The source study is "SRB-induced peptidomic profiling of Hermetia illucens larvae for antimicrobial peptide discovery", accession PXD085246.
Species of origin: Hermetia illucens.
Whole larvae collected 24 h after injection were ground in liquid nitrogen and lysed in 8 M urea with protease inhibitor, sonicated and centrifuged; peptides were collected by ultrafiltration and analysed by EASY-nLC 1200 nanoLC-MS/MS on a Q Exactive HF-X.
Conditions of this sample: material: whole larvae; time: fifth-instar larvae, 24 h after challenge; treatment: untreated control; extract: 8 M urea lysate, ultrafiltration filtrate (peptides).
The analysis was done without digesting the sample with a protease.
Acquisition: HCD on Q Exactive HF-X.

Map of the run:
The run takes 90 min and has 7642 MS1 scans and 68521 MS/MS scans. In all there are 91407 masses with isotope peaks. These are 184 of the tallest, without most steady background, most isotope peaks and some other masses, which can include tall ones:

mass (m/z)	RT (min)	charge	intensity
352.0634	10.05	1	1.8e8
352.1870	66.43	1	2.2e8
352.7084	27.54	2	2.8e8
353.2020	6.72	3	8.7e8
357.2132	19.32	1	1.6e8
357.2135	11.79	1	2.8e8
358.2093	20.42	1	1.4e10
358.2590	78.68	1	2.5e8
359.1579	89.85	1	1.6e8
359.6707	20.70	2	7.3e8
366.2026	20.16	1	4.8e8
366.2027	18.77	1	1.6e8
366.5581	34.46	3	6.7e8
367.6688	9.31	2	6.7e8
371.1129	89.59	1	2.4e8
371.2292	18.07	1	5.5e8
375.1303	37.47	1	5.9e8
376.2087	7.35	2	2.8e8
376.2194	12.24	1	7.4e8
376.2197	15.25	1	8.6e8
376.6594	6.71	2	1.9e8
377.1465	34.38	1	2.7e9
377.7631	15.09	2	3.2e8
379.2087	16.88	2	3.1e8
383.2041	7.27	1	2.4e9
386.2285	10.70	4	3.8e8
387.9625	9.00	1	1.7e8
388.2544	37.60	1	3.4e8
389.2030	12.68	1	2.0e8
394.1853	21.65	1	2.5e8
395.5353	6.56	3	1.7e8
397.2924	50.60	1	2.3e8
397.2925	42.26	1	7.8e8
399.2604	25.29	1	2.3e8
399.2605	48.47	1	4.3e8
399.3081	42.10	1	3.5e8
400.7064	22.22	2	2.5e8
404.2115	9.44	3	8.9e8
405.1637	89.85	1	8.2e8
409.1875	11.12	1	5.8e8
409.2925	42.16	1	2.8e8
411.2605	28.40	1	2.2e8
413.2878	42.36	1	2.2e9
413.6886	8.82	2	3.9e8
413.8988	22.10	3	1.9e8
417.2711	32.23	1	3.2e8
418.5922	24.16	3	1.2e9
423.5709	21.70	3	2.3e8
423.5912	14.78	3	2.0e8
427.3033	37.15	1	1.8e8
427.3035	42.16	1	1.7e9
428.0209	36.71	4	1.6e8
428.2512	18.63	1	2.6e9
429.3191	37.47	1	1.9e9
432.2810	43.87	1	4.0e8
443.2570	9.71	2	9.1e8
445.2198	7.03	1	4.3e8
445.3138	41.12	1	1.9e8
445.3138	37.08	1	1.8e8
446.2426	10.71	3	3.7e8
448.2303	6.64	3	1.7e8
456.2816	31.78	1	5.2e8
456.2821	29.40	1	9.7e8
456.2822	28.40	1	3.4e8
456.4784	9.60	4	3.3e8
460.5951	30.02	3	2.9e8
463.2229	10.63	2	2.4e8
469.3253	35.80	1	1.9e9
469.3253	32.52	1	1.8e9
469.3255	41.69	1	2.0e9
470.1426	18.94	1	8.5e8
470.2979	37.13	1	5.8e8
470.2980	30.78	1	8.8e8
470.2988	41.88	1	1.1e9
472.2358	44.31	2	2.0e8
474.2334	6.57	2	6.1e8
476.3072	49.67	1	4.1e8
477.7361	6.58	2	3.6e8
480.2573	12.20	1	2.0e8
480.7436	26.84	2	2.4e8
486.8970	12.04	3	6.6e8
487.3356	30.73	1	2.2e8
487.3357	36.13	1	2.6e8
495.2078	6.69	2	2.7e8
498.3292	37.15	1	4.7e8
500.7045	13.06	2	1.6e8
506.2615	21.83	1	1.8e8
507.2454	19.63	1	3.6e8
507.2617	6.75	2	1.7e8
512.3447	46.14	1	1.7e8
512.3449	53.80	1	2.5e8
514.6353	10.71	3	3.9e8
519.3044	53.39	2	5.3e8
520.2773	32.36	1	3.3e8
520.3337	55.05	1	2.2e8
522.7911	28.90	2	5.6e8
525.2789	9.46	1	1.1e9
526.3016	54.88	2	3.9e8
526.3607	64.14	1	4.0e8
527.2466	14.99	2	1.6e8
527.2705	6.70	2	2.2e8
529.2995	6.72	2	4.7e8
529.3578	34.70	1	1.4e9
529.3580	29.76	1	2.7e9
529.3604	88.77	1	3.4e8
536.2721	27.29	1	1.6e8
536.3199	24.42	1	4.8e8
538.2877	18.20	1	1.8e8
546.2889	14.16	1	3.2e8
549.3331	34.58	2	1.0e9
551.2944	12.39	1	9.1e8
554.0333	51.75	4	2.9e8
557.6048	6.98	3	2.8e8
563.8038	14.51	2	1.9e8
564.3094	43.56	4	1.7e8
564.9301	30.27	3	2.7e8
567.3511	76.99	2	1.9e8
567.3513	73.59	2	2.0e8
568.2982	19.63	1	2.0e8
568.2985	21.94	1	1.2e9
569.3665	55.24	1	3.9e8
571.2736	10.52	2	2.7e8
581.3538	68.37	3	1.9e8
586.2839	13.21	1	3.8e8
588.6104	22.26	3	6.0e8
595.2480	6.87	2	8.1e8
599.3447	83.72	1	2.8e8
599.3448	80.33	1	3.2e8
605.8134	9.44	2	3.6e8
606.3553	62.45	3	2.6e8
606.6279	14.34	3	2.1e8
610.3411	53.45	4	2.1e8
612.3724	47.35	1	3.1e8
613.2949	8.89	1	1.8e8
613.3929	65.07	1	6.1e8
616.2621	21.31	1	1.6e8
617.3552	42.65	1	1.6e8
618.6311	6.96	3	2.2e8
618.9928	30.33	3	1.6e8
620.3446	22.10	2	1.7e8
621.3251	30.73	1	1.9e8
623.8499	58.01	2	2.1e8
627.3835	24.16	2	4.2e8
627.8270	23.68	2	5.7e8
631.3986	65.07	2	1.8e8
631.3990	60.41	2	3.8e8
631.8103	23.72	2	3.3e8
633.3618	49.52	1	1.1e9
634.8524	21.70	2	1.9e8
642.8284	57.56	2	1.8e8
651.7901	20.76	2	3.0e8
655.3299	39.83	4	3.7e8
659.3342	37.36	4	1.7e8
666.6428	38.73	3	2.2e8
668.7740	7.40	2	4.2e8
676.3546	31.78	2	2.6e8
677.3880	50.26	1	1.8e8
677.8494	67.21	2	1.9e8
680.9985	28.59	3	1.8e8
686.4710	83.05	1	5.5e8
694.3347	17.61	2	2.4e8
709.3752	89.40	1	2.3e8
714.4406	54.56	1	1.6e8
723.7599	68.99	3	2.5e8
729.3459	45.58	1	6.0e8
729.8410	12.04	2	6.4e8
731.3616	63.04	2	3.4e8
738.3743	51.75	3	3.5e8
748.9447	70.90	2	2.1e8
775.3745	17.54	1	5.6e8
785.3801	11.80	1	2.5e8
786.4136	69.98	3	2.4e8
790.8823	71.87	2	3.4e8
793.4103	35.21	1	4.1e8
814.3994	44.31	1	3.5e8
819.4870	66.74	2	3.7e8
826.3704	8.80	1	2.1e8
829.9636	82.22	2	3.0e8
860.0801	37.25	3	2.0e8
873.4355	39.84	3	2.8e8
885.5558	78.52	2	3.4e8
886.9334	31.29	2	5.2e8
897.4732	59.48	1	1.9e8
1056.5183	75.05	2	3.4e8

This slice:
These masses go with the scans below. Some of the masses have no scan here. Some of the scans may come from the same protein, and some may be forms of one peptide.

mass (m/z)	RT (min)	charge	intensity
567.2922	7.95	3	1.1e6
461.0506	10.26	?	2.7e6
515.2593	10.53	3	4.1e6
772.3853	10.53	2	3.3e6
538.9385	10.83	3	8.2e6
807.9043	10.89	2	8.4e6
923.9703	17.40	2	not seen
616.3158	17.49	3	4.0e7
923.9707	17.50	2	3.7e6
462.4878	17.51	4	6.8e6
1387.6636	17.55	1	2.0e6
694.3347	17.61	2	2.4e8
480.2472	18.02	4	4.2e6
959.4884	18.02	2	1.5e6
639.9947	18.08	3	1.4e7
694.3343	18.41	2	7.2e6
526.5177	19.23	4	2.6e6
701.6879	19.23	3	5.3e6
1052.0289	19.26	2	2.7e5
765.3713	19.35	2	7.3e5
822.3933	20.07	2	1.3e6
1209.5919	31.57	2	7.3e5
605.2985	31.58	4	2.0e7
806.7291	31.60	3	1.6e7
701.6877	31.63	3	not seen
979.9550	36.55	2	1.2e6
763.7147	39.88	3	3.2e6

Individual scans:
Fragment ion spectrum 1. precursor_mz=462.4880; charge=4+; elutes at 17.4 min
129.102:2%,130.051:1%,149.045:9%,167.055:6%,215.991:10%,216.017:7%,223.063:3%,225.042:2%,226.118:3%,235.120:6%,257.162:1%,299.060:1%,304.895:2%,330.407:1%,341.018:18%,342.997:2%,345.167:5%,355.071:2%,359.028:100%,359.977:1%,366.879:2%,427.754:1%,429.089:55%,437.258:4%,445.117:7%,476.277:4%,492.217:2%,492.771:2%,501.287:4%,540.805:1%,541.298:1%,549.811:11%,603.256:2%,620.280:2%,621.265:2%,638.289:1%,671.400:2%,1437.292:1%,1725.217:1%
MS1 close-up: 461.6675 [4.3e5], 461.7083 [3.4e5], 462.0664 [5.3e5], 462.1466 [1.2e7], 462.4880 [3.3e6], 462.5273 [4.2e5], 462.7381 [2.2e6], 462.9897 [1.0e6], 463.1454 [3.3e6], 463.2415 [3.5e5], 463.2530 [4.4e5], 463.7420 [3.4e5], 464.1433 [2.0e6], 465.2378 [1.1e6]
First choice: HPQEEQPQGQPIRRF - very likely, 90%
Fragment annotation: b2 235.120, b3-H2O 345.167, y9(3+) 366.879, y7(2+) 437.258, b4 492.217, y8-NH3(2+) 492.771, y8(2+) 501.287, y9-NH3(2+) 541.298, y9(2+) 549.811, b5-H2O 603.256, b11-NH3(2+) 620.280, b5 621.265, y5-NH3 671.400

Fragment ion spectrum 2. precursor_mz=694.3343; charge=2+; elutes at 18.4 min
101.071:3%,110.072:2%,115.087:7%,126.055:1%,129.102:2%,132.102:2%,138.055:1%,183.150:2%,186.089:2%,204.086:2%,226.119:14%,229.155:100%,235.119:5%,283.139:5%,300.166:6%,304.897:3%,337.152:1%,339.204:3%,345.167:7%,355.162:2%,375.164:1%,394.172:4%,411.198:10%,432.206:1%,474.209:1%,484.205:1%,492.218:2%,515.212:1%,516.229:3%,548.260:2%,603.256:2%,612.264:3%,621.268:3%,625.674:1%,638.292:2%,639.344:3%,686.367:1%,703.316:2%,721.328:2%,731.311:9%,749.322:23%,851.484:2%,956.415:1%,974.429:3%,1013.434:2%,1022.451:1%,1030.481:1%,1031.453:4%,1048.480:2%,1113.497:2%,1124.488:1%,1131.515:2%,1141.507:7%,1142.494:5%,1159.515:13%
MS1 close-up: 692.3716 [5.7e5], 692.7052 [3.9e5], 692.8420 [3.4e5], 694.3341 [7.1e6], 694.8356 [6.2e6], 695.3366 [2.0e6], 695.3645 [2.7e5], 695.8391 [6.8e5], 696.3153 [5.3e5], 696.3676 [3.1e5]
Compared with scan 1, the neutral mass is about 459.27 Da lighter. The peaks in common include that scan's b2, b4 and b5.
First choice: HPQEEQPQGQPI - near certain, 99%
Fragment annotation: imm. Q 101.071, imm. H 110.072, y1 132.102, internal-QG 186.089, internal-PQ 226.119, y2 229.155, b2 235.119, internal-PQG 283.139, internal-PQE-H2O 337.152, y3-H2O 339.204, b3-H2O 345.167, internal-PQE 355.162, b6(2+) 375.164, internal-QPQG 411.198, b4-H2O 474.209, internal-PQEE 484.205, b4 492.218, internal-QEEQ 515.212, b9(2+) 516.229, b5-H2O 603.256, internal-PQEEQ 612.264, b5 621.268, y6 639.344, a6 721.328, b6-H2O 731.311, b6 749.322, b8-H2O 956.415, b8 974.429, b9-H2O 1013.434, b9 1031.453, a10 1131.515, b10-H2O 1141.507, b10-NH3 1142.494, b10 1159.515

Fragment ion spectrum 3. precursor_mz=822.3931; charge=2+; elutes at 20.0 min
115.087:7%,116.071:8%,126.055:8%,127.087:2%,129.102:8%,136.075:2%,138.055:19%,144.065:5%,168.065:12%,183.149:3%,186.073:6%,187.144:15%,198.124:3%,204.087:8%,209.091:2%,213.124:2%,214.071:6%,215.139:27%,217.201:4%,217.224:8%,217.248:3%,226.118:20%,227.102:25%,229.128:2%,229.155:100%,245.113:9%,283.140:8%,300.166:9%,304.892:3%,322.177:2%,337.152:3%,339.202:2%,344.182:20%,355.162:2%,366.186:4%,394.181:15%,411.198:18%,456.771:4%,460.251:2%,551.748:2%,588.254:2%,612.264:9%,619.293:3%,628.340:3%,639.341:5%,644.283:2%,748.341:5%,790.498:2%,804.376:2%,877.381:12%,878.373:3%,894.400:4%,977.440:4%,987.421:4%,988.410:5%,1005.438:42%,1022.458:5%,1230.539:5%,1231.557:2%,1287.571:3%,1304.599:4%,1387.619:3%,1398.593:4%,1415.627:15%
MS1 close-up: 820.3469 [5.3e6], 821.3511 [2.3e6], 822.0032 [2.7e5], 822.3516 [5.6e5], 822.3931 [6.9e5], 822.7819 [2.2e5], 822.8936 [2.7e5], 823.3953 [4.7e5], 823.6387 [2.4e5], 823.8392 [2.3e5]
Against scan 2, this peptide measures about 256.12 Da heavier. Recurring here: that scan's y2 and y6. Moved by the same mass: that scan's b4 to 748.341 (b7 here), b5 to 877.381 (b8 here), b6 to 1005.438 (b9 here), b8 to 1230.539 (b11 here), b9 to 1287.571 (b12 here).
First choice: NAAHPQEEQPQGQPI - near certain, 99%
Fragment annotation: a3 229.128, y2 229.155, internal-PQG 283.140, internal-PQE-H2O 337.152, y3-H2O 339.202, internal-PQE 355.162, a4 366.186, b4 394.181, internal-QPQG 411.198, b10(2+) 551.748, internal-PQEEQ 612.264, b6 619.293, y6 639.341, b12(2+) 644.283, b7 748.341, b8 877.381, a9 977.440, b9-H2O 987.421, b9-NH3 988.410, b9 1005.438, b11 1230.539, b12 1287.571, b13-NH3 1398.593, b13 1415.627

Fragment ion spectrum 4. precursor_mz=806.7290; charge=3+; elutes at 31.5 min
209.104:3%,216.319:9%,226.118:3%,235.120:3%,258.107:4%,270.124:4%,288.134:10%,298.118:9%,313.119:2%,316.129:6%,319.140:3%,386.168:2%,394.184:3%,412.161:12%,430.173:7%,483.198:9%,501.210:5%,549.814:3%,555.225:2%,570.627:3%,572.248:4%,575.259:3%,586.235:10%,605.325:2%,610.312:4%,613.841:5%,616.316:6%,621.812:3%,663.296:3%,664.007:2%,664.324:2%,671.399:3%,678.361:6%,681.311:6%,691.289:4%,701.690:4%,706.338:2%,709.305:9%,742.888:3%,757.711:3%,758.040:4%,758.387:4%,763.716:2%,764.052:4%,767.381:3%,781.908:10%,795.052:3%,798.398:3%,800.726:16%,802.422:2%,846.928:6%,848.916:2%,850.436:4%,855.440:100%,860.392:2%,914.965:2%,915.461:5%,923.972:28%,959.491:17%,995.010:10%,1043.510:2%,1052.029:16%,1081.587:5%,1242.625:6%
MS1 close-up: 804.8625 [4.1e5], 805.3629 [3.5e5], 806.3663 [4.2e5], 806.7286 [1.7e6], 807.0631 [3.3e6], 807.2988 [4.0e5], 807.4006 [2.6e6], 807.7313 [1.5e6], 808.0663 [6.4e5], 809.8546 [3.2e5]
First choice: EWNAAHPQEEQPQGQPIRRF - very likely, 90%
Fragment annotation: internal-AH 209.104, internal-PQ 226.118, internal-HP 235.120, internal-QE 258.107, a2 288.134, b2-H2O 298.118, b2 316.129, internal-NAAH 394.184, b3-H2O 412.161, b3 430.173, b4-H2O 483.198, b4 501.210, y9(2+) 549.814, b5-NH3 555.225, b5 572.248, y10-NH3(2+) 605.325, y10(2+) 613.841, y5-NH3 671.399, y11(2+) 678.361, a6 681.311, b6-H2O 691.289, y18(3+) 701.690, b6 709.305, y12(2+) 742.888, y19(3+) 763.716, y19(3+) 13C 764.052, y13-NH3(2+) 798.398, precursor-H2O(3+) 800.726, y14-NH3(2+) 846.928, y14(2+) 855.440, y15-H2O(2+) 914.965, y15-NH3(2+) 915.461, y15(2+) 923.972, y16(2+) 959.491, y17(2+) 995.010, y18-NH3(2+) 1043.510, y18(2+) 1052.029, y9-NH3 1081.587

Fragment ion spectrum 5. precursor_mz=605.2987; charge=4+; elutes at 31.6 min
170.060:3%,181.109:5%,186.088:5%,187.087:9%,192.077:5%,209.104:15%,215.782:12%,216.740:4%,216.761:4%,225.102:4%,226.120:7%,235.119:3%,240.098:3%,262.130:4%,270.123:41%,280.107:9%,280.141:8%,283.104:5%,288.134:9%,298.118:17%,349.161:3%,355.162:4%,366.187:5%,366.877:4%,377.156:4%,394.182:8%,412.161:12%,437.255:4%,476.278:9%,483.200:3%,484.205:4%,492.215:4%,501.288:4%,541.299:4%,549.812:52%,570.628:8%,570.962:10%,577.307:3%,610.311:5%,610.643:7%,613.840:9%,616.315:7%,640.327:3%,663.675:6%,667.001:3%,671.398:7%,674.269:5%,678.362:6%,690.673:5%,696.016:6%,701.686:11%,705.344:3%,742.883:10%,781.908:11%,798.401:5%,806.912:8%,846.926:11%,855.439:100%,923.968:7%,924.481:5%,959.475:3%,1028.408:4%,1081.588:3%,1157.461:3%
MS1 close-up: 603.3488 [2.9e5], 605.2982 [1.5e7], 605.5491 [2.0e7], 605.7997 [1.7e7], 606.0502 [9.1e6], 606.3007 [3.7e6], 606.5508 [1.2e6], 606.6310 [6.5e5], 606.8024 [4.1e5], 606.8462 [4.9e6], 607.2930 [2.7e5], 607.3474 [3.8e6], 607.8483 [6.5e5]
Same neutral mass as scan 4, at another charge and at about the same time. The peaks in common include that scan's y9(2+), y10(2+), y11(2+), y12(2+), y14(2+), y15(2+) and y18(3+).
First choice: EWNAAHPQEEQPQGQPIRRF - near certain, 99%
Fragment annotation: internal-AH-CO 181.109, internal-NA 186.088, internal-AH 209.104, internal-PQ 226.120, internal-HP 235.119, internal-AAH 280.141, a2 288.134, b2-H2O 298.118, internal-PQE 355.162, y9(3+) 366.877, internal-NAAH 394.182, b3-H2O 412.161, y7(2+) 437.255, b4-H2O 483.200, internal-PQEE 484.205, y8(2+) 501.288, y9-NH3(2+) 541.299, y9(2+) 549.812, y14(3+) 570.628, y14(3+) 13C 570.962, y10(2+) 613.840, y15(3+) 616.315, y17(3+) 663.675, y5-NH3 671.398, y11(2+) 678.362, y18(3+) 701.686, y12(2+) 742.883, y13-NH3(2+) 798.401, y13(2+) 806.912, y14-NH3(2+) 846.926, y14(2+) 855.439, y15(2+) 923.968, y9-NH3 1081.588

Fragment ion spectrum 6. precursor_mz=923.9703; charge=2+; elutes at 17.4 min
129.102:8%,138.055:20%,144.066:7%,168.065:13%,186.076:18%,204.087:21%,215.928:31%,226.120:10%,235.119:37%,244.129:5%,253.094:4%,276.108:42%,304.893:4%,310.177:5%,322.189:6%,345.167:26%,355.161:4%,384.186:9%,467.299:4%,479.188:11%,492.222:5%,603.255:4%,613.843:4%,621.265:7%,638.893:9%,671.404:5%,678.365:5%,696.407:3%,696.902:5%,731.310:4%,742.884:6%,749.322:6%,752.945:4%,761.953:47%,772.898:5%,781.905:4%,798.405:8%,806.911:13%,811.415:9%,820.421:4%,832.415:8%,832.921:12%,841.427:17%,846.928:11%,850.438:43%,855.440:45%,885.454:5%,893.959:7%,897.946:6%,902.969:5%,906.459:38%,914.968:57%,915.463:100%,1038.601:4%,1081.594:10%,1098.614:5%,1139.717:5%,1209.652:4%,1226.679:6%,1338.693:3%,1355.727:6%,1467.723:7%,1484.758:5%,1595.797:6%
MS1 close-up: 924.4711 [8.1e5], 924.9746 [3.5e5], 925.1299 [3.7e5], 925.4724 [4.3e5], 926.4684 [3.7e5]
The same neutral mass as scan 1, in a different charge state and at about the same time. The peaks in common include that scan's b2, b4 and b5.
First choice: HPQEEQPQGQPIRRF - near certain, 99%
Fragment annotation: internal-PQ 226.120, b2 235.119, y2 322.189, b3-H2O 345.167, internal-PQE 355.161, b4 492.222, b5-H2O 603.255, y10(2+) 613.843, b5 621.265, y5-NH3 671.404, y11(2+) 678.365, b6-H2O 731.310, y12(2+) 742.884, b6 749.322, y13-NH3(2+) 798.405, y13(2+) 806.911, b14-NH3(2+) 832.921, b14(2+) 841.427, y14-NH3(2+) 846.928, y14(2+) 855.440, precursor-H2O(2+) 914.968, precursor-NH3(2+) 915.463, y9-NH3 1081.594, y9 1098.614, y10-NH3 1209.652, y10 1226.679, y11-NH3 1338.693, y11 1355.727, y12-NH3 1467.723, y12 1484.758, y13-NH3 1595.797

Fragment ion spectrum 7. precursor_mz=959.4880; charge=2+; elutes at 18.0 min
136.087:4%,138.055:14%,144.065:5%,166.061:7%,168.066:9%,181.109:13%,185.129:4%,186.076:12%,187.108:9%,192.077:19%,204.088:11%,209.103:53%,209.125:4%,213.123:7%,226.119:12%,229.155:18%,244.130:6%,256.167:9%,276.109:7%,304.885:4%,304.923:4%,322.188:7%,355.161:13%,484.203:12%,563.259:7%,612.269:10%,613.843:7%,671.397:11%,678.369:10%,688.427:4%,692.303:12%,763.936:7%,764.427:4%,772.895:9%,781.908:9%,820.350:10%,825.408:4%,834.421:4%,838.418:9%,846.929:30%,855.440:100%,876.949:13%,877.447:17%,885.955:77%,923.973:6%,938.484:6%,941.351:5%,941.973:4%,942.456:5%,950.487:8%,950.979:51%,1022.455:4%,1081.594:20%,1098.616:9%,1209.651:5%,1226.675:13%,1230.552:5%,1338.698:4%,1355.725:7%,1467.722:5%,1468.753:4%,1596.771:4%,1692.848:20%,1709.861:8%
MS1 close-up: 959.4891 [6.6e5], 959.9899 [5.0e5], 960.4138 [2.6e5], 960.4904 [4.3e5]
Against scan 6, the neutral mass is about 71.04 Da heavier. The peaks in common include scan 6's y2, y9, y10, y10(2+), y11, y11(2+) and y14(2+). Shifted by that mass, divided by the ion's charge: scan 6's b4 to 563.259 (b5 here), b5 to 692.303 (b6 here), b6 to 820.350 (b7 here), b14(2+) to 876.949 (b15(2+) here).
First choice: AHPQEEQPQGQPIRRF - near certain, 99%
Fragment annotation: a2 181.109, b2 209.103, internal-PQ 226.119, y2 322.188, internal-PQE 355.161, internal-PQEE 484.203, b5 563.259, y10(2+) 613.843, y5-NH3 671.397, y11(2+) 678.369, y5 688.427, b6 692.303, b7 820.350, y14-NH3(2+) 846.929, y14(2+) 855.440, b15(2+) 876.949, b15(2+) 13C 877.447, y15(2+) 923.973, precursor-H2O(2+) 950.487, precursor-NH3(2+) 950.979, y9-NH3 1081.594, y9 1098.616, y10-NH3 1209.651, y10 1226.675, b11 1230.552, y11-NH3 1338.698, y11 1355.725, y12-NH3 1467.722, y14-NH3 1692.848, y14 1709.861

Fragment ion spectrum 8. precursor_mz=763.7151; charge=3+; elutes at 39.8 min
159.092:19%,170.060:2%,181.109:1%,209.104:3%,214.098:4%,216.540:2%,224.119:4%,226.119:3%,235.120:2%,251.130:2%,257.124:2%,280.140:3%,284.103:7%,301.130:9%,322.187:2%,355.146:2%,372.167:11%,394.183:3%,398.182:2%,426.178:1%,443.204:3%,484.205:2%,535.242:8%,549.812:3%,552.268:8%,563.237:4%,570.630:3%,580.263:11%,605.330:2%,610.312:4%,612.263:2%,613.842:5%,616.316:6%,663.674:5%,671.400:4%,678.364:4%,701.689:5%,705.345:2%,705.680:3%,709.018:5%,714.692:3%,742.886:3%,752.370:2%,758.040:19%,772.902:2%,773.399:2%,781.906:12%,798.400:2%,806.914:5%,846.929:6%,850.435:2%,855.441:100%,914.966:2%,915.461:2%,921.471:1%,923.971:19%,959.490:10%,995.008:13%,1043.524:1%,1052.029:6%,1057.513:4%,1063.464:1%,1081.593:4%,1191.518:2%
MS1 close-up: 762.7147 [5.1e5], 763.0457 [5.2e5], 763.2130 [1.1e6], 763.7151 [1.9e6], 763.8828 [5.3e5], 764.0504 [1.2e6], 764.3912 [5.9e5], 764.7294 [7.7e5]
Against scan 4, the neutral mass is about 129.04 Da lighter. The peaks in common include scan 4's y11(2+), y12(2+), y14(2+), y15(2+), y16(2+), y17(2+), y18(2+) and y18(3+). Moved by the same mass: that scan's b3 to 301.130 (b2 here), b4 to 372.167 (b3 here), b5 to 443.204 (b4 here), b6 to 580.263 (b5 here).
First choice: WNAAHPQEEQPQGQPIRRF - near certain, 99%
Fragment annotation: imm. W 159.092, internal-AH-CO 181.109, internal-AH 209.104, internal-PQ 226.119, internal-HP 235.120, internal-NAA 257.124, internal-AAH 280.140, b2-NH3 284.103, b2 301.130, y2 322.187, b3 372.167, b7-H2O(2+) 394.183, b4-NH3 426.178, b4 443.204, internal-PQEE 484.205, y9(2+) 549.812, a5 552.268, b5-NH3 563.237, b5 580.263, y10-NH3(2+) 605.330, internal-PQEEQ 612.263, y10(2+) 613.842, y17(3+) 663.674, y5-NH3 671.400, y11(2+) 678.364, y18(3+) 701.689, y12(2+) 742.886, precursor-NH3(3+) 758.040, y13-NH3(2+) 798.400, y13(2+) 806.914, y14-NH3(2+) 846.929, y14(2+) 855.441, y15-H2O(2+) 914.966, y15-NH3(2+) 915.461, y15(2+) 923.971, y16(2+) 959.490, y17(2+) 995.008, y18-NH3(2+) 1043.524, y18(2+) 1052.029, b9 1063.464, y9-NH3 1081.593, b10 1191.518

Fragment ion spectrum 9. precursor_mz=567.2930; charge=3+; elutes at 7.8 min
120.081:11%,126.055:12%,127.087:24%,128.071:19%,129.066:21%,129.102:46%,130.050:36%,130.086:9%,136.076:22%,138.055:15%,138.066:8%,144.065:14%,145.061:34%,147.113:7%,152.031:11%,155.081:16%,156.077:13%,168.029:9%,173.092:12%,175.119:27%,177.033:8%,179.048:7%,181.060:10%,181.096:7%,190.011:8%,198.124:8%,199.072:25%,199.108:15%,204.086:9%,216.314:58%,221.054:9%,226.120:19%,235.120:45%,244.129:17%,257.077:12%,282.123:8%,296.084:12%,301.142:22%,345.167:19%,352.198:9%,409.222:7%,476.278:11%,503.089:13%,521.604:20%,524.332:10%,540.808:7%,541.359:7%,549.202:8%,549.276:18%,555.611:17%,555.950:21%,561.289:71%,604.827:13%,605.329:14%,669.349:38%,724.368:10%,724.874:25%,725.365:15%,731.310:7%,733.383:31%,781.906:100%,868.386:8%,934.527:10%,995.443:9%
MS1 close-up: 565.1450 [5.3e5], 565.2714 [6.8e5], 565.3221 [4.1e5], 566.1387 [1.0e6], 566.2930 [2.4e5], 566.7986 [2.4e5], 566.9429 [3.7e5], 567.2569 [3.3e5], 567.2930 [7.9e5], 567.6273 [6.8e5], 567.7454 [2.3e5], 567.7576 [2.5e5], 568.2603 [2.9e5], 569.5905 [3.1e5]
Against scan 6, the neutral mass is about 147.07 Da lighter. The peaks in common include scan 6's b2. Moved by the same mass, divided by the ion's charge: that scan's y2 to 175.119 (y1 here), y11(2+) to 604.827 (y10(2+) here), y12(2+) to 669.349 (y11(2+) here), y13(2+) to 733.383 (y12(2+) here), y14(2+) to 781.906 (y13(2+) here).
First choice: HPQEEQPQGQPIRR - near certain, 99%
Fragment annotation: y1 175.119, b2 235.120, b3-H2O 345.167, y8(2+) 476.278, y13(3+) 521.604, y4-NH3 524.332, y4 541.359, precursor-H2O(3+) 561.289, y10(2+) 604.827, y10(2+) 13C 605.329, y11(2+) 669.349, y12-H2O(2+) 724.368, y12-NH3(2+) 724.874, b6-H2O 731.310, y12(2+) 733.383, y13(2+) 781.906, y8-NH3 934.527

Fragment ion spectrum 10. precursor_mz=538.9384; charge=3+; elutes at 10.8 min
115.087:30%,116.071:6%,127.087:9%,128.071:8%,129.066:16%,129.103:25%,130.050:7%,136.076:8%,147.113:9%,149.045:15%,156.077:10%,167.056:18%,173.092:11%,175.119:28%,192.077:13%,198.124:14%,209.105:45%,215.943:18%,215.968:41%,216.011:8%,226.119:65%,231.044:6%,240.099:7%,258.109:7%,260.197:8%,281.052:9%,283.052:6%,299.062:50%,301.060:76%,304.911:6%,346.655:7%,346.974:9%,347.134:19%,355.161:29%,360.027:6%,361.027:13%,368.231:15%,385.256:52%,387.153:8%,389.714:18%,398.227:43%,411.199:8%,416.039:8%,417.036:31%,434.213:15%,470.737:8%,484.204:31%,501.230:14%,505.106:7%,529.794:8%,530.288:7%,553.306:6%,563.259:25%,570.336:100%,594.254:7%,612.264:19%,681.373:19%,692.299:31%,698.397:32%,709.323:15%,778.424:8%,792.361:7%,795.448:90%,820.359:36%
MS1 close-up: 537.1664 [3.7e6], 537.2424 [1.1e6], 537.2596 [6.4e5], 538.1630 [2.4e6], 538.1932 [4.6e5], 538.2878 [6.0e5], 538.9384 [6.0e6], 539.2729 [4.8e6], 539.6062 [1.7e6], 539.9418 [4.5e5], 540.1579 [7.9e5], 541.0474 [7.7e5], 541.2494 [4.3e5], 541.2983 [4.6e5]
Against scan 7, this peptide measures about 303.17 Da lighter. Shared peaks include that scan's b2, b5, b6 and b7. Shifted by that mass: scan 7's y5 to 385.256 (y3 here), y9 to 795.448 (y7 here).
First choice: AHPQEEQPQGQPIR - near certain, 99%
Fragment annotation: y1 175.119, internal-PQ-CO 198.124, b2 209.105, internal-PQ 226.119, internal-QE-H2O 240.099, internal-QE 258.109, b6(2+) 346.655, internal-PQE 355.161, y3-NH3 368.231, y3 385.256, internal-QEE 387.153, y7-NH3(2+) 389.714, y7(2+) 398.227, internal-QPQG 411.199, b4 434.213, internal-PQEE 484.204, y5-NH3 553.306, b5 563.259, y5 570.336, internal-PQEEQ 612.264, y6-NH3 681.373, b6 692.299, y6 698.397, y7-NH3 778.424, a7 792.361, y7 795.448, b7 820.359

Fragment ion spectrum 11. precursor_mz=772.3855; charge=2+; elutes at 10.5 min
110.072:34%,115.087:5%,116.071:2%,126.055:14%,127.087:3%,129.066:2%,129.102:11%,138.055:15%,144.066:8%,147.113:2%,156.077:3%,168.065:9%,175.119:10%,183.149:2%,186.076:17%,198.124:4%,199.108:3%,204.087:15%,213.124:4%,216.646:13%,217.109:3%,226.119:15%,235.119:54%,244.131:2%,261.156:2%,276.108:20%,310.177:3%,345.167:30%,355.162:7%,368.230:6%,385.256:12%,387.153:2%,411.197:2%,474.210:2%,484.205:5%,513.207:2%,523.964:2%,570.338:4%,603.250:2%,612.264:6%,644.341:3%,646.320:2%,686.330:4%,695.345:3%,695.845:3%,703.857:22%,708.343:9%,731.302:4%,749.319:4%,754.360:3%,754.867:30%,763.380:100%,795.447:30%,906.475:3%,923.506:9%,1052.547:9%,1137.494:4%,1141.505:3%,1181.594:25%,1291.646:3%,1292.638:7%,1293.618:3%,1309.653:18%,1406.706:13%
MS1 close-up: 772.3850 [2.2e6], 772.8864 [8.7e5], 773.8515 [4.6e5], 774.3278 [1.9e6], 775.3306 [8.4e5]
Relative to scan 10, the neutral mass is about 71.04 Da lighter. Shared peaks include that scan's y1, y3, y5 and y7. Moved by the same mass: that scan's b7 to 749.319 (b6 here).
First choice: HPQEEQPQGQPIR - near certain, 99%
Fragment annotation: imm. H 110.072, y1 175.119, internal-PQ-CO 198.124, b2-H2O 217.109, internal-PQ 226.119, b2 235.119, b3-H2O 345.167, internal-PQE 355.162, y3-NH3 368.230, y3 385.256, internal-QEE 387.153, internal-QPQG 411.197, b4-H2O 474.210, internal-PQEE 484.205, y5 570.338, b5-H2O 603.250, internal-PQEEQ 612.264, y11-H2O(2+) 646.320, y12-NH3(2+) 695.345, y12-NH3(2+) 13C 695.845, y12(2+) 703.857, b6 749.319, precursor-H2O(2+) 763.380, y7 795.447, y8-NH3 906.475, y8 923.506, y9 1052.547, b10-H2O 1141.505, y10 1181.594, y11-H2O 1291.646, y11 1309.653, y12 1406.706

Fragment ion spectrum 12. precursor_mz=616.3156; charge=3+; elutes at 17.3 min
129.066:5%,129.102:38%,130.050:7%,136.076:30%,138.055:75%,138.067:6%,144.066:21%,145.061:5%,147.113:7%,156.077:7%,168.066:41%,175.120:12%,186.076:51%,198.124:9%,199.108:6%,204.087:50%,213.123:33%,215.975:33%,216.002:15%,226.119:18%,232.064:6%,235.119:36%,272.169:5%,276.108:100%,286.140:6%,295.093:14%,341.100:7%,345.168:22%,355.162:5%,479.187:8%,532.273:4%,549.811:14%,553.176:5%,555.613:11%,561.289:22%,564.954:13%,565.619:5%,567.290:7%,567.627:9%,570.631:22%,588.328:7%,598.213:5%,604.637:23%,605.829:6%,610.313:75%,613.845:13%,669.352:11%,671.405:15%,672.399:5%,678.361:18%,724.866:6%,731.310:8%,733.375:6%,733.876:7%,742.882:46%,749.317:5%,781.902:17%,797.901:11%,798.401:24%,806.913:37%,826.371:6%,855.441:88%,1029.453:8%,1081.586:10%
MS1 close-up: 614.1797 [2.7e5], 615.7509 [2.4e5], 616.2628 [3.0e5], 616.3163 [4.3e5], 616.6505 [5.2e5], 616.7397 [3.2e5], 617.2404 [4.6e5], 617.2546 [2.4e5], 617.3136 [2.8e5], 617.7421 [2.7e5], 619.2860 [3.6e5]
Same neutral mass as scan 6, at another charge and at about the same time. The peaks in common include that scan's b2, b6, y10(2+), y11(2+), y12(2+), y13(2+) and y14(2+).
First choice: HPQEEQPQGQPIRRF - very likely, 90%
Fragment annotation: b2 235.119, b3-H2O 345.168, internal-PQE 355.162, y9(2+) 549.811, y14(3+) 570.631, precursor-H2O(3+) 610.313, y10(2+) 613.845, y11-H2O(2+) 669.352, y5-NH3 671.405, y11(2+) 678.361, b6-H2O 731.310, y12-H2O(2+) 733.876, y12(2+) 742.882, b6 749.317, y13-H2O(2+) 797.901, y13-NH3(2+) 798.401, y13(2+) 806.913, y14(2+) 855.441, y9-NH3 1081.586

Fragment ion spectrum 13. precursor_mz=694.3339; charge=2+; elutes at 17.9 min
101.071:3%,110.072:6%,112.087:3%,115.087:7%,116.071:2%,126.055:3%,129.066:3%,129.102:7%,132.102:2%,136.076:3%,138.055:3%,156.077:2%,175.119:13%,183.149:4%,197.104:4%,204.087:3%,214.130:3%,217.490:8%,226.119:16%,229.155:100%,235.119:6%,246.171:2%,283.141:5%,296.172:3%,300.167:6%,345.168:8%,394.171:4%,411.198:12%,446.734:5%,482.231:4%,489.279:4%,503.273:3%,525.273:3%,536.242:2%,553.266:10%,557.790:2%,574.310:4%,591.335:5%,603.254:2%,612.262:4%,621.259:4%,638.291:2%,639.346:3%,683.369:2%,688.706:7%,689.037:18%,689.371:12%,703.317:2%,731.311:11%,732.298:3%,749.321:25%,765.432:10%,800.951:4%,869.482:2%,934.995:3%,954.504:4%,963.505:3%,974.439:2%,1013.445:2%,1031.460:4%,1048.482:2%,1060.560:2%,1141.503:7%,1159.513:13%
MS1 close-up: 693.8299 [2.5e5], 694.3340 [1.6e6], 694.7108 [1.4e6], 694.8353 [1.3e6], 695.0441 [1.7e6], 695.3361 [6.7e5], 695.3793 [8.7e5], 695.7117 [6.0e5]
Same precursor as scan 2. Shared peaks include that scan's b5, b6, b8, b9, b10, y1, y2 and y6.
First choice: HPQEEQPQGQPI - near certain, 99%
Fragment annotation: imm. Q 101.071, imm. H 110.072, y1 132.102, internal-PQ 226.119, y2 229.155, b2 235.119, internal-PQG 283.141, b3-H2O 345.168, internal-QPQG 411.198, b5-H2O 603.254, internal-PQEEQ 612.262, b5 621.259, y6 639.346, b6-H2O 731.311, b6-NH3 732.298, b6 749.321, b8 974.439, b9-H2O 1013.445, b9 1031.460, b10-H2O 1141.503, b10 1159.513

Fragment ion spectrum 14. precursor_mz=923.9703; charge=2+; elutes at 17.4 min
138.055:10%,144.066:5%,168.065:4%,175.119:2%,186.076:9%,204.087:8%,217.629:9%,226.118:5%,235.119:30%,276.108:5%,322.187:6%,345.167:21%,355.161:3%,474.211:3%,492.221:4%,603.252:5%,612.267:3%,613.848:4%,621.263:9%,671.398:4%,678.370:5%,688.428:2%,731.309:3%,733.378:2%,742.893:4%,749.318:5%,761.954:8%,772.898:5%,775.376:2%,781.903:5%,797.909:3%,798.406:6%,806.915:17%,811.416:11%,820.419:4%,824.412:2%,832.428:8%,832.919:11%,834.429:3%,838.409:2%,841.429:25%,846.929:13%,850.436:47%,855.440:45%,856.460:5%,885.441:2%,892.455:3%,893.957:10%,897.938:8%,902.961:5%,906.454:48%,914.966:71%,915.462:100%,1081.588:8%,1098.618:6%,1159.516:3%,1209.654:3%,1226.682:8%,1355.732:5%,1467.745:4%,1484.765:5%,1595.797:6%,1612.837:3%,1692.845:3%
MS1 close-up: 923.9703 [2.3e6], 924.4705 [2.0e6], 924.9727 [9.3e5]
Same precursor as scan 6 and at about the same time. The peaks in common include that scan's y10, y10(2+), y11, y11(2+), y12, y12(2+), y13(2+) and y14(2+).
First choice: HPQEEQPQGQPIRRF - near certain, 99%
Fragment annotation: internal-PQ 226.118, b2 235.119, y2 322.187, b3-H2O 345.167, internal-PQE 355.161, b4-H2O 474.211, b4 492.221, b5-H2O 603.252, internal-PQEEQ 612.267, y10(2+) 613.848, b5 621.263, y5-NH3 671.398, y11(2+) 678.370, y5 688.428, b6-H2O 731.309, y12(2+) 742.893, b6 749.318, y13-H2O(2+) 797.909, y13-NH3(2+) 798.406, y13(2+) 806.915, b14-H2O(2+) 832.428, b14-NH3(2+) 832.919, b14(2+) 841.429, y14-NH3(2+) 846.929, y14(2+) 855.440, precursor-H2O(2+) 914.966, precursor-NH3(2+) 915.462, y9-NH3 1081.588, y9 1098.618, b10 1159.516, y10-NH3 1209.654, y10 1226.682, y11 1355.732, y12-NH3 1467.745, y12 1484.765, y13-NH3 1595.797, y13 1612.837, y14-NH3 1692.845

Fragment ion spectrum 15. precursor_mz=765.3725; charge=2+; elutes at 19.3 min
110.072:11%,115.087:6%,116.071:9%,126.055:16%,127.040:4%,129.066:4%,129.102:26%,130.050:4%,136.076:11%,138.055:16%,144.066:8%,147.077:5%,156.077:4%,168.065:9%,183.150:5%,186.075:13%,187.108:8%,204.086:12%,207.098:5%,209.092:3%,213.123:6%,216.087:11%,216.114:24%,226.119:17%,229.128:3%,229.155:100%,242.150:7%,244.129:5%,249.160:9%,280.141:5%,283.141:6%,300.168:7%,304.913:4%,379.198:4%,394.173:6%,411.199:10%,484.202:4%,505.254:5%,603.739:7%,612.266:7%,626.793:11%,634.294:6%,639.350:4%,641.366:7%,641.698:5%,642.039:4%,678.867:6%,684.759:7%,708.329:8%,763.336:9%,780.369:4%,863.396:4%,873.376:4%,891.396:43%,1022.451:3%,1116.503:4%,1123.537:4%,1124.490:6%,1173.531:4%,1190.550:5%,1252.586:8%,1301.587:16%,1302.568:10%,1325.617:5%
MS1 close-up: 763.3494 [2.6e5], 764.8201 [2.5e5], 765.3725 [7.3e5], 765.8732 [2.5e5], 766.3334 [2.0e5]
Relative to scan 3, the neutral mass is about 114.04 Da lighter. The peaks in common include scan 3's y2 and y6. Moved by the same mass: that scan's b4 to 280.141 (b3 here), b6 to 505.254 (b5 here), b7 to 634.294 (b6 here), b8 to 763.336 (b7 here), b9 to 891.396 (b8 here).
First choice: AAHPQEEQPQGQPI - near certain, 99%
Fragment annotation: imm. H 110.072, a2 115.087, y2 229.155, b3 280.141, internal-PQG 283.141, internal-QPQG 411.199, internal-PQEE 484.202, b5 505.254, internal-PQEEQ 612.266, b6 634.294, y6 639.350, b7 763.336, a8 863.396, b8 891.396, b10 1116.503, b11 1173.531, b12 1301.587

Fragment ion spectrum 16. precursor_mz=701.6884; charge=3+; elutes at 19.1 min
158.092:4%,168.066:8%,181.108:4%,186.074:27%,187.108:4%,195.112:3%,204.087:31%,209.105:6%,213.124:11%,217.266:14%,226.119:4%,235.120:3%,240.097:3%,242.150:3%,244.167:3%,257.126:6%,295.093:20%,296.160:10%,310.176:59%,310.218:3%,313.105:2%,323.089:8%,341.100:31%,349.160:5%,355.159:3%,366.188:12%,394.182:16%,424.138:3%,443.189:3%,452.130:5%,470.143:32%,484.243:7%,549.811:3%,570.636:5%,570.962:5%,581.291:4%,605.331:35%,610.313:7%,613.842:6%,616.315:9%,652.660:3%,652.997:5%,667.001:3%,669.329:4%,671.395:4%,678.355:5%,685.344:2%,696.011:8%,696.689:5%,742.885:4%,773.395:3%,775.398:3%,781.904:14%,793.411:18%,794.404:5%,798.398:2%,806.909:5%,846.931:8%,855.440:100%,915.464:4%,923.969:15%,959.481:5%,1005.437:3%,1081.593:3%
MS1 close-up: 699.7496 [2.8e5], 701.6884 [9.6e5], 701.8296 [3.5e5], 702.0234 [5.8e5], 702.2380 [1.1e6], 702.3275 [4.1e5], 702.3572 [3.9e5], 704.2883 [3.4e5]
Relative to scan 7, the neutral mass is about 185.08 Da heavier. The peaks in common include that scan's y10(2+), y11(2+), y14(2+) and y15(2+). Moved by the same mass: that scan's b2 to 394.182 (b4 here), b7 to 1005.437 (b9 here).
First choice: NAAHPQEEQPQGQPIRRF - very likely, 90%
Fragment annotation: a2 158.092, b3-NH3 240.097, b3 257.126, internal-PQE 355.159, a4 366.188, b4 394.182, y9(2+) 549.811, y10-NH3(2+) 605.331, y10(2+) 613.842, y15(3+) 616.315, y5-NH3 671.395, y11(2+) 678.355, precursor-NH3(3+) 696.011, y12(2+) 742.885, y13-NH3(2+) 798.398, y13(2+) 806.909, y14-NH3(2+) 846.931, y14(2+) 855.440, y15-NH3(2+) 915.464, y15(2+) 923.969, y16(2+) 959.481, b9 1005.437, y9-NH3 1081.593

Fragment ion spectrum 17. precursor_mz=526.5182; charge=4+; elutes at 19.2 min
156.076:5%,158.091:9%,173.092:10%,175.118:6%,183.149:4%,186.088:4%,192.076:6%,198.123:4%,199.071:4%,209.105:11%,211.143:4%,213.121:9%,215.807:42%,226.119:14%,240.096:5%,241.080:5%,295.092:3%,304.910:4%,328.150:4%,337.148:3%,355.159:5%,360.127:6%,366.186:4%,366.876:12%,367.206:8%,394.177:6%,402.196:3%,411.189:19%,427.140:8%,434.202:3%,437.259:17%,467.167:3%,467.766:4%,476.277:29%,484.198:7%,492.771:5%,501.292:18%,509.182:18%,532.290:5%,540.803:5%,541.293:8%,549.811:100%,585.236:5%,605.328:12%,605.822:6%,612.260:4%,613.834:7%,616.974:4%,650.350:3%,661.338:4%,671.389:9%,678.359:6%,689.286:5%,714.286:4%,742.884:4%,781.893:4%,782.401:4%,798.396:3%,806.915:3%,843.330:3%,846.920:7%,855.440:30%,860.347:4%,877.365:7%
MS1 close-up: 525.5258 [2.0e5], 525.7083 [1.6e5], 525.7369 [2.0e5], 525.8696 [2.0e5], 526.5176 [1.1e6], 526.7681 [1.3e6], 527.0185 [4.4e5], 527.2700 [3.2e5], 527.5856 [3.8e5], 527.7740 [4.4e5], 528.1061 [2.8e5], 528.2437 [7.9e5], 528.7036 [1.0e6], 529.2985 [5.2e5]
Same neutral mass as scan 16, in a different charge state and at about the same time. The peaks in common include scan 16's b4, y9(2+), y10(2+), y11(2+), y12(2+), y13(2+) and y14(2+).
First choice: NAAHPQEEQPQGQPIRRF - near certain, 99%
Fragment annotation: a2 158.091, internal-PI-CO 183.149, b2 186.088, internal-PQ-CO 198.123, internal-AH 209.105, internal-PI 211.143, internal-PQ 226.119, b3-NH3 240.096, internal-PQE-H2O 337.148, internal-PQE 355.159, a4 366.186, y9(3+) 366.876, b4 394.177, y7(2+) 437.259, y8-NH3(2+) 492.771, y8(2+) 501.292, y9-NH3(2+) 541.293, y9(2+) 549.811, y10-NH3(2+) 605.328, internal-PQEEQ 612.260, y10(2+) 613.834, y5-NH3 671.389, y11(2+) 678.359, y12(2+) 742.884, y13-NH3(2+) 798.396, y13(2+) 806.915, y14-NH3(2+) 846.920, y14(2+) 855.440, b8-NH3 860.347, b8 877.365

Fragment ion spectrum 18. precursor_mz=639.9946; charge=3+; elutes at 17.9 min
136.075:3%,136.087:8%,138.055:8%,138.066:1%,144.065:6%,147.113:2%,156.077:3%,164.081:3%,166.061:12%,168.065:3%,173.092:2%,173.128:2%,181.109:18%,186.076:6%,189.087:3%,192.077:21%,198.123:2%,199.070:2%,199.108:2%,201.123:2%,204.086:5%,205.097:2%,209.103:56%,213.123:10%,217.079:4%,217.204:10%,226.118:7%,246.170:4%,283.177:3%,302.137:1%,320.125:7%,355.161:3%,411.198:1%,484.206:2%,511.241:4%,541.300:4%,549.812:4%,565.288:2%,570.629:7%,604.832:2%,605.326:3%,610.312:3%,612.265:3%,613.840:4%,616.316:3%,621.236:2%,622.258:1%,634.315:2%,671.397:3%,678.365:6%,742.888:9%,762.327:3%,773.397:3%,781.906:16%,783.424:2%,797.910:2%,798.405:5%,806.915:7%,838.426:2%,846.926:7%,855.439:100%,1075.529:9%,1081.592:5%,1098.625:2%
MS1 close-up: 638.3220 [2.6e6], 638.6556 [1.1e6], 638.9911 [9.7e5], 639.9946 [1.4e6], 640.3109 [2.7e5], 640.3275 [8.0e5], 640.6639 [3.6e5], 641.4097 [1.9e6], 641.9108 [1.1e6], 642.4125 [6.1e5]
The same neutral mass as scan 7, at another charge and at about the same time. Shared peaks include that scan's b2, y9, y10(2+), y11(2+) and y14(2+).
First choice: AHPQEEQPQGQPIRRF - very likely, 90%
Fragment annotation: a2 181.109, internal-PQ-CO 198.123, b2 209.103, internal-PQ 226.118, internal-PQE 355.161, internal-QPQG 411.198, internal-PQEE 484.206, y9-NH3(2+) 541.300, y9(2+) 549.812, y14(3+) 570.629, y10-NH3(2+) 605.326, internal-PQEEQ 612.265, y10(2+) 613.840, y15(3+) 616.316, precursor-NH3(3+) 634.315, y5-NH3 671.397, y11(2+) 678.365, y12(2+) 742.888, y13-H2O(2+) 797.910, y13-NH3(2+) 798.405, y13(2+) 806.915, y14-NH3(2+) 846.926, y14(2+) 855.439, y9-NH3 1081.592, y9 1098.625

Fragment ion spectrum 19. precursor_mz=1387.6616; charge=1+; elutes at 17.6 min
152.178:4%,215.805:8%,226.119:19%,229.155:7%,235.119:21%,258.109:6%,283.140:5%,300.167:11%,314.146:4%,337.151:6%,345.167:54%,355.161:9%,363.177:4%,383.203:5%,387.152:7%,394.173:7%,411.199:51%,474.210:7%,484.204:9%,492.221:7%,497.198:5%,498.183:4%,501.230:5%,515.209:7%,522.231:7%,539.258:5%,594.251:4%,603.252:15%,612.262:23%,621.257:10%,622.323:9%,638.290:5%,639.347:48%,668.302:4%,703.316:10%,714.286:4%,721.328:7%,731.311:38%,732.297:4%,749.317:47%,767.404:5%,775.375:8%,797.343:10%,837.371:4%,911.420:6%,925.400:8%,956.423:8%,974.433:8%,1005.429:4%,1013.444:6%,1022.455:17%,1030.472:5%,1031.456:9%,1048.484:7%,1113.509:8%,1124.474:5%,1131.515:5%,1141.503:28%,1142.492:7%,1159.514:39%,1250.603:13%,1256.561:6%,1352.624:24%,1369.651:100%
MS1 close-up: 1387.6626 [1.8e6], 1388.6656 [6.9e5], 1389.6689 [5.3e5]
Same neutral mass as scan 2, in a different charge state. Recurring here: scan 2's b4, b5, b6, b8, b9, b10, y2 and y6.
First choice: HPQEEQPQGQPI - near certain, 99%
Fragment annotation: internal-PQ 226.119, y2 229.155, b2 235.119, internal-QE 258.109, internal-PQG 283.140, internal-QGQ 314.146, internal-PQE-H2O 337.151, internal-PQE 355.161, b3 363.177, internal-QEE 387.152, internal-QPQG 411.199, internal-PQEE 484.204, b4 492.221, internal-QEEQ 515.209, internal-PQEEQ 612.262, b5 621.257, y6-NH3 622.323, y6 639.347, a6 721.328, b6-H2O 731.311, b6-NH3 732.297, b6 749.317, y7 767.404, b8-H2O 956.423, b8 974.433, b9-H2O 1013.444, b9 1031.456, a10 1131.515, b10-H2O 1141.503, b10-NH3 1142.492, b10 1159.514, y11 1250.603, b11 1256.561, precursor-H2O 1369.651

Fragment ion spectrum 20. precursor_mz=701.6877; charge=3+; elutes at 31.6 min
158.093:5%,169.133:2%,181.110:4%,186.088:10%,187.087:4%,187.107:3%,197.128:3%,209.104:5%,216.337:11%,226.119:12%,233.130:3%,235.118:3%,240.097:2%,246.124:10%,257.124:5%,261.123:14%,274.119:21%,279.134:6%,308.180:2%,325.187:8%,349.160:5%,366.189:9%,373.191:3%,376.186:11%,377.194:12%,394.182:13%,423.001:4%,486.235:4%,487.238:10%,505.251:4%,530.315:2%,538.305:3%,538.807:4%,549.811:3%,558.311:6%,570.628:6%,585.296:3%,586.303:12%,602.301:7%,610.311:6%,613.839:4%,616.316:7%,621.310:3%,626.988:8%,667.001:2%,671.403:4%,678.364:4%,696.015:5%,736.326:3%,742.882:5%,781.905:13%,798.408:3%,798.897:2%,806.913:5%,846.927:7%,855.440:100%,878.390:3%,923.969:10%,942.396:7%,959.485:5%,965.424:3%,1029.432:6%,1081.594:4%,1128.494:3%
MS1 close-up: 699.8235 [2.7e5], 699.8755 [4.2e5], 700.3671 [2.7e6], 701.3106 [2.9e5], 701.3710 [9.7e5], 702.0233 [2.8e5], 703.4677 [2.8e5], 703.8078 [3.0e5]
Same precursor as scan 16, but 13 min later. Recurring here: that scan's y10(2+), y11(2+), y12(2+), y13(2+), y14(2+), y15(2+), y15(3+) and y16(2+).
First choice: NAAHPQEEQPQGQPIRRF - very likely, 90%
Fragment annotation: a2 158.093, internal-AH-CO 181.110, b2 186.088, internal-AH 209.104, internal-PQ 226.119, internal-HP 235.118, b3-NH3 240.097, b5(2+) 246.124, b3 257.124, a4 366.189, internal-AAHP 377.194, b4 394.182, y9(2+) 549.811, y10(2+) 613.839, y15(3+) 616.316, y5-NH3 671.403, y11(2+) 678.364, precursor-NH3(3+) 696.015, y12(2+) 742.882, y13-NH3(2+) 798.408, y13(2+) 806.913, y14-NH3(2+) 846.927, y14(2+) 855.440, y15(2+) 923.969, y16(2+) 959.485, y9-NH3 1081.594

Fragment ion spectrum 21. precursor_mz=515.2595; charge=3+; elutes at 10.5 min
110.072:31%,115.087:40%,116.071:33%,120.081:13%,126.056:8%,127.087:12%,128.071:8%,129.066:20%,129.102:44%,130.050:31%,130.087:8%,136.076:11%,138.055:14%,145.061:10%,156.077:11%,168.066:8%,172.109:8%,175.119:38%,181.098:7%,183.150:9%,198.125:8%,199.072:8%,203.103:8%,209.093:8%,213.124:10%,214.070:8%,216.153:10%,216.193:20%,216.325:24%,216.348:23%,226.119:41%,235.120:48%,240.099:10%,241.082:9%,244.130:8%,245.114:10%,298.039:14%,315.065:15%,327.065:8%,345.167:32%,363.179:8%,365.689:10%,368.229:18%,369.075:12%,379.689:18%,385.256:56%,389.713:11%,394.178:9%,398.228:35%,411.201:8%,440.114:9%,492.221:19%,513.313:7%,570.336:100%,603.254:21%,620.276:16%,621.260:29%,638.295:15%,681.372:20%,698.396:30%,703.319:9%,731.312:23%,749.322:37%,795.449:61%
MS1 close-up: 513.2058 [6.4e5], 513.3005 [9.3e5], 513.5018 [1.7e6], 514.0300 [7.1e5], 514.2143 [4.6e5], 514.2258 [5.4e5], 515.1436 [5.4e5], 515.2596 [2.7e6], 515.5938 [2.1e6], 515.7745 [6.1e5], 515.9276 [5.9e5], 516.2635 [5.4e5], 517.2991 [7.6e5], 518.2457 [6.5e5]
The same neutral mass as scan 11, at another charge and at about the same time. Recurring here: scan 11's b2, b6, y1, y3, y5 and y7.
First choice: HPQEEQPQGQPIR - near certain, 99%
Fragment annotation: imm. H 110.072, y1 175.119, internal-PQ-CO 198.125, internal-PQ 226.119, b2 235.120, b3-H2O 345.167, b3 363.179, y3-NH3 368.229, y3 385.256, y7-NH3(2+) 389.713, y7(2+) 398.228, internal-QPQG 411.201, b4 492.221, y4 513.313, y5 570.336, b5-H2O 603.254, b11-NH3(2+) 620.276, b5 621.260, y6-NH3 681.372, y6 698.396, b6-H2O 731.312, b6 749.322, y7 795.449

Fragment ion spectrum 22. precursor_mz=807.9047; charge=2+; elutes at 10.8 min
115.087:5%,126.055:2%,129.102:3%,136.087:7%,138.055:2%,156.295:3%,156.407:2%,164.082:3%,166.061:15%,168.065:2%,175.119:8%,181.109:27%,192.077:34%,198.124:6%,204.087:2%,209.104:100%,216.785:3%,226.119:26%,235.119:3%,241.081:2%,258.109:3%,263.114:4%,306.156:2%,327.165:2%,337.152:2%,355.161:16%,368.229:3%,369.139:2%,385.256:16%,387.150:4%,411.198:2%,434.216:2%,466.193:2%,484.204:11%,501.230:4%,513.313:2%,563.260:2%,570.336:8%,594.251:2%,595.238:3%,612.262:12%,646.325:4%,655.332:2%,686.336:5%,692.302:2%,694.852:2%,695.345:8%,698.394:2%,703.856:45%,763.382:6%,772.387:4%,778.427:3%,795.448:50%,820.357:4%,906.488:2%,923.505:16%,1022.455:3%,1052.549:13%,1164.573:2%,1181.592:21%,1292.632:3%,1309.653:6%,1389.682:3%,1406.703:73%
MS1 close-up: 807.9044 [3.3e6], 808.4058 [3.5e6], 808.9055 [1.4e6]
The same neutral mass as scan 10, at another charge and at about the same time. Recurring here: scan 10's b5, b6, b7, y1, y3, y5, y6 and y7.
First choice: AHPQEEQPQGQPIR - near certain, 99%
Fragment annotation: y1 175.119, a2 181.109, internal-PQ-CO 198.124, b2 209.104, internal-PQ 226.119, internal-HP 235.119, internal-QE 258.109, b3 306.156, internal-PQE-H2O 337.152, internal-PQE 355.161, y3-NH3 368.229, internal-QEE-H2O 369.139, y3 385.256, internal-QEE 387.150, internal-QPQG 411.198, b4 434.216, internal-PQEE 484.204, y4 513.313, b5 563.260, y5 570.336, internal-PQEEQ 612.262, y11-H2O(2+) 646.325, y11(2+) 655.332, b6 692.302, y12-H2O(2+) 694.852, y12-NH3(2+) 695.345, y6 698.394, y12(2+) 703.856, y13-H2O(2+) 763.382, y13(2+) 772.387, y7-NH3 778.427, y7 795.448, b7 820.357, y8-NH3 906.488, y8 923.505, y9 1052.549, y10-NH3 1164.573, y10 1181.592, y11-NH3 1292.632, y11 1309.653, y12-NH3 1389.682, y12 1406.703

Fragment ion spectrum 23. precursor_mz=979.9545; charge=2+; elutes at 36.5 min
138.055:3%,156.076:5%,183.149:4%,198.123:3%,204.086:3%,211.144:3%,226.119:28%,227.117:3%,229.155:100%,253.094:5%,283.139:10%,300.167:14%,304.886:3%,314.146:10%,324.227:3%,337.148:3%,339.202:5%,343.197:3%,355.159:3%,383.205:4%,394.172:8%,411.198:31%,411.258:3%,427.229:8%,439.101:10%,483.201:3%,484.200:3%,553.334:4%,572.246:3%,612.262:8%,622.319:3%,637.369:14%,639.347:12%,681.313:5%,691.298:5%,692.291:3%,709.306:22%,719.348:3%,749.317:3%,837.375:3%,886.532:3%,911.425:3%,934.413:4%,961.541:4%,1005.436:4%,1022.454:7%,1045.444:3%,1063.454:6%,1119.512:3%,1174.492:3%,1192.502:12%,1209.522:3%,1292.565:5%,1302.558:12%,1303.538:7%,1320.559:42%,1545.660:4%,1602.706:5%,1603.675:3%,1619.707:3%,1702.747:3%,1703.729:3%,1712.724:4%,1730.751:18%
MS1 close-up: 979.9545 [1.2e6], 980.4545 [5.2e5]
Compared with scan 3, this peptide measures about 315.12 Da heavier. Shared peaks include that scan's y2 and y6. Moved by the same mass: scan 3's b4 to 709.306 (b6 here), b6 to 934.413 (b8 here), b7 to 1063.454 (b9 here), b8 to 1192.502 (b10 here), b9 to 1320.559 (b11 here).
First choice: EWNAAHPQEEQPQGQPI - near certain, 99%
Fragment annotation: internal-PQ-CO 198.123, y2-H2O 211.144, internal-PQ 226.119, y2 229.155, internal-PQG 283.139, internal-QGQ 314.146, internal-PQE-H2O 337.148, y3-H2O 339.202, internal-PQE 355.159, internal-QPQG 411.198, b4-H2O 483.201, b5 572.246, internal-PQEEQ 612.262, y6-NH3 622.319, y6 639.347, a6 681.313, b6-H2O 691.298, b6 709.306, b8 934.413, b9-H2O 1045.444, b9 1063.454, b10-H2O 1174.492, b10 1192.502, a11 1292.565, b11-H2O 1302.558, b11-NH3 1303.538, b11 1320.559, b13 1545.660, b14 1602.706, a15 1702.747, b15 1730.751

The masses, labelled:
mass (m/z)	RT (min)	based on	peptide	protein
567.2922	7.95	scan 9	HPQEEQPQGQPIRR	Uncharacterized protein (A0A7R8ULW8)
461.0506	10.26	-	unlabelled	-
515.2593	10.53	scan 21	HPQEEQPQGQPIR	Uncharacterized protein (A0A7R8ULW8)
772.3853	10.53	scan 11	HPQEEQPQGQPIR	Uncharacterized protein (A0A7R8ULW8)
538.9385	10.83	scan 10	AHPQEEQPQGQPIR	Uncharacterized protein (A0A7R8ULW8)
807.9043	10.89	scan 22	AHPQEEQPQGQPIR	Uncharacterized protein (A0A7R8ULW8)
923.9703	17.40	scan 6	HPQEEQPQGQPIRRF	Uncharacterized protein (A0A7R8ULW8)
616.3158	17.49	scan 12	HPQEEQPQGQPIRRF	Uncharacterized protein (A0A7R8ULW8)
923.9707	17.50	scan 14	HPQEEQPQGQPIRRF	Uncharacterized protein (A0A7R8ULW8)
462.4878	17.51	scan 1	HPQEEQPQGQPIRRF	Uncharacterized protein (A0A7R8ULW8)
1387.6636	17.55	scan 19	HPQEEQPQGQPI	Uncharacterized protein (A0A7R8ULW8)
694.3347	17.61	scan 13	HPQEEQPQGQPI	Uncharacterized protein (A0A7R8ULW8)
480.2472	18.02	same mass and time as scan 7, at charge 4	AHPQEEQPQGQPIRRF	Uncharacterized protein (A0A7R8ULW8)
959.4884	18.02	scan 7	AHPQEEQPQGQPIRRF	Uncharacterized protein (A0A7R8ULW8)
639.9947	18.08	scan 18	AHPQEEQPQGQPIRRF	Uncharacterized protein (A0A7R8ULW8)
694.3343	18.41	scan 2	HPQEEQPQGQPI	Uncharacterized protein (A0A7R8ULW8)
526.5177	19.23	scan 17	NAAHPQEEQPQGQPIRRF	Uncharacterized protein (A0A7R8ULW8)
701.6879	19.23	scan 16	NAAHPQEEQPQGQPIRRF	Uncharacterized protein (A0A7R8ULW8)
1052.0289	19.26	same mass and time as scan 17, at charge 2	NAAHPQEEQPQGQPIRRF	Uncharacterized protein (A0A7R8ULW8)
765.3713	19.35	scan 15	AAHPQEEQPQGQPI	Uncharacterized protein (A0A7R8ULW8)
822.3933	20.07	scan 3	NAAHPQEEQPQGQPI	Uncharacterized protein (A0A7R8ULW8)
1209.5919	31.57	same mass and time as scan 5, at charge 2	EWNAAHPQEEQPQGQPIRRF	Uncharacterized protein (A0A7R8ULW8)
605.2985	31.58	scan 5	EWNAAHPQEEQPQGQPIRRF	Uncharacterized protein (A0A7R8ULW8)
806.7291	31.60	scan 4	EWNAAHPQEEQPQGQPIRRF	Uncharacterized protein (A0A7R8ULW8)
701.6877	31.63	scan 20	NAAHPQEEQPQGQPIRRF	Uncharacterized protein (A0A7R8ULW8)
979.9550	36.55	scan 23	EWNAAHPQEEQPQGQPI	Uncharacterized protein (A0A7R8ULW8)
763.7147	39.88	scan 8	WNAAHPQEEQPQGQPIRRF	Uncharacterized protein (A0A7R8ULW8)

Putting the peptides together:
- Scans 1, 2, 3, 4, 5, 6, 7, 8, 9, 10, 11, 12, 13, 14, 15, 16, 17, 18, 19, 20, 21, 22 and 23: 12 peptides of Uncharacterized protein (HERILL_LOCUS5467, A0A7R8ULW8). These scans cover residues 107-126 of its 126 residues.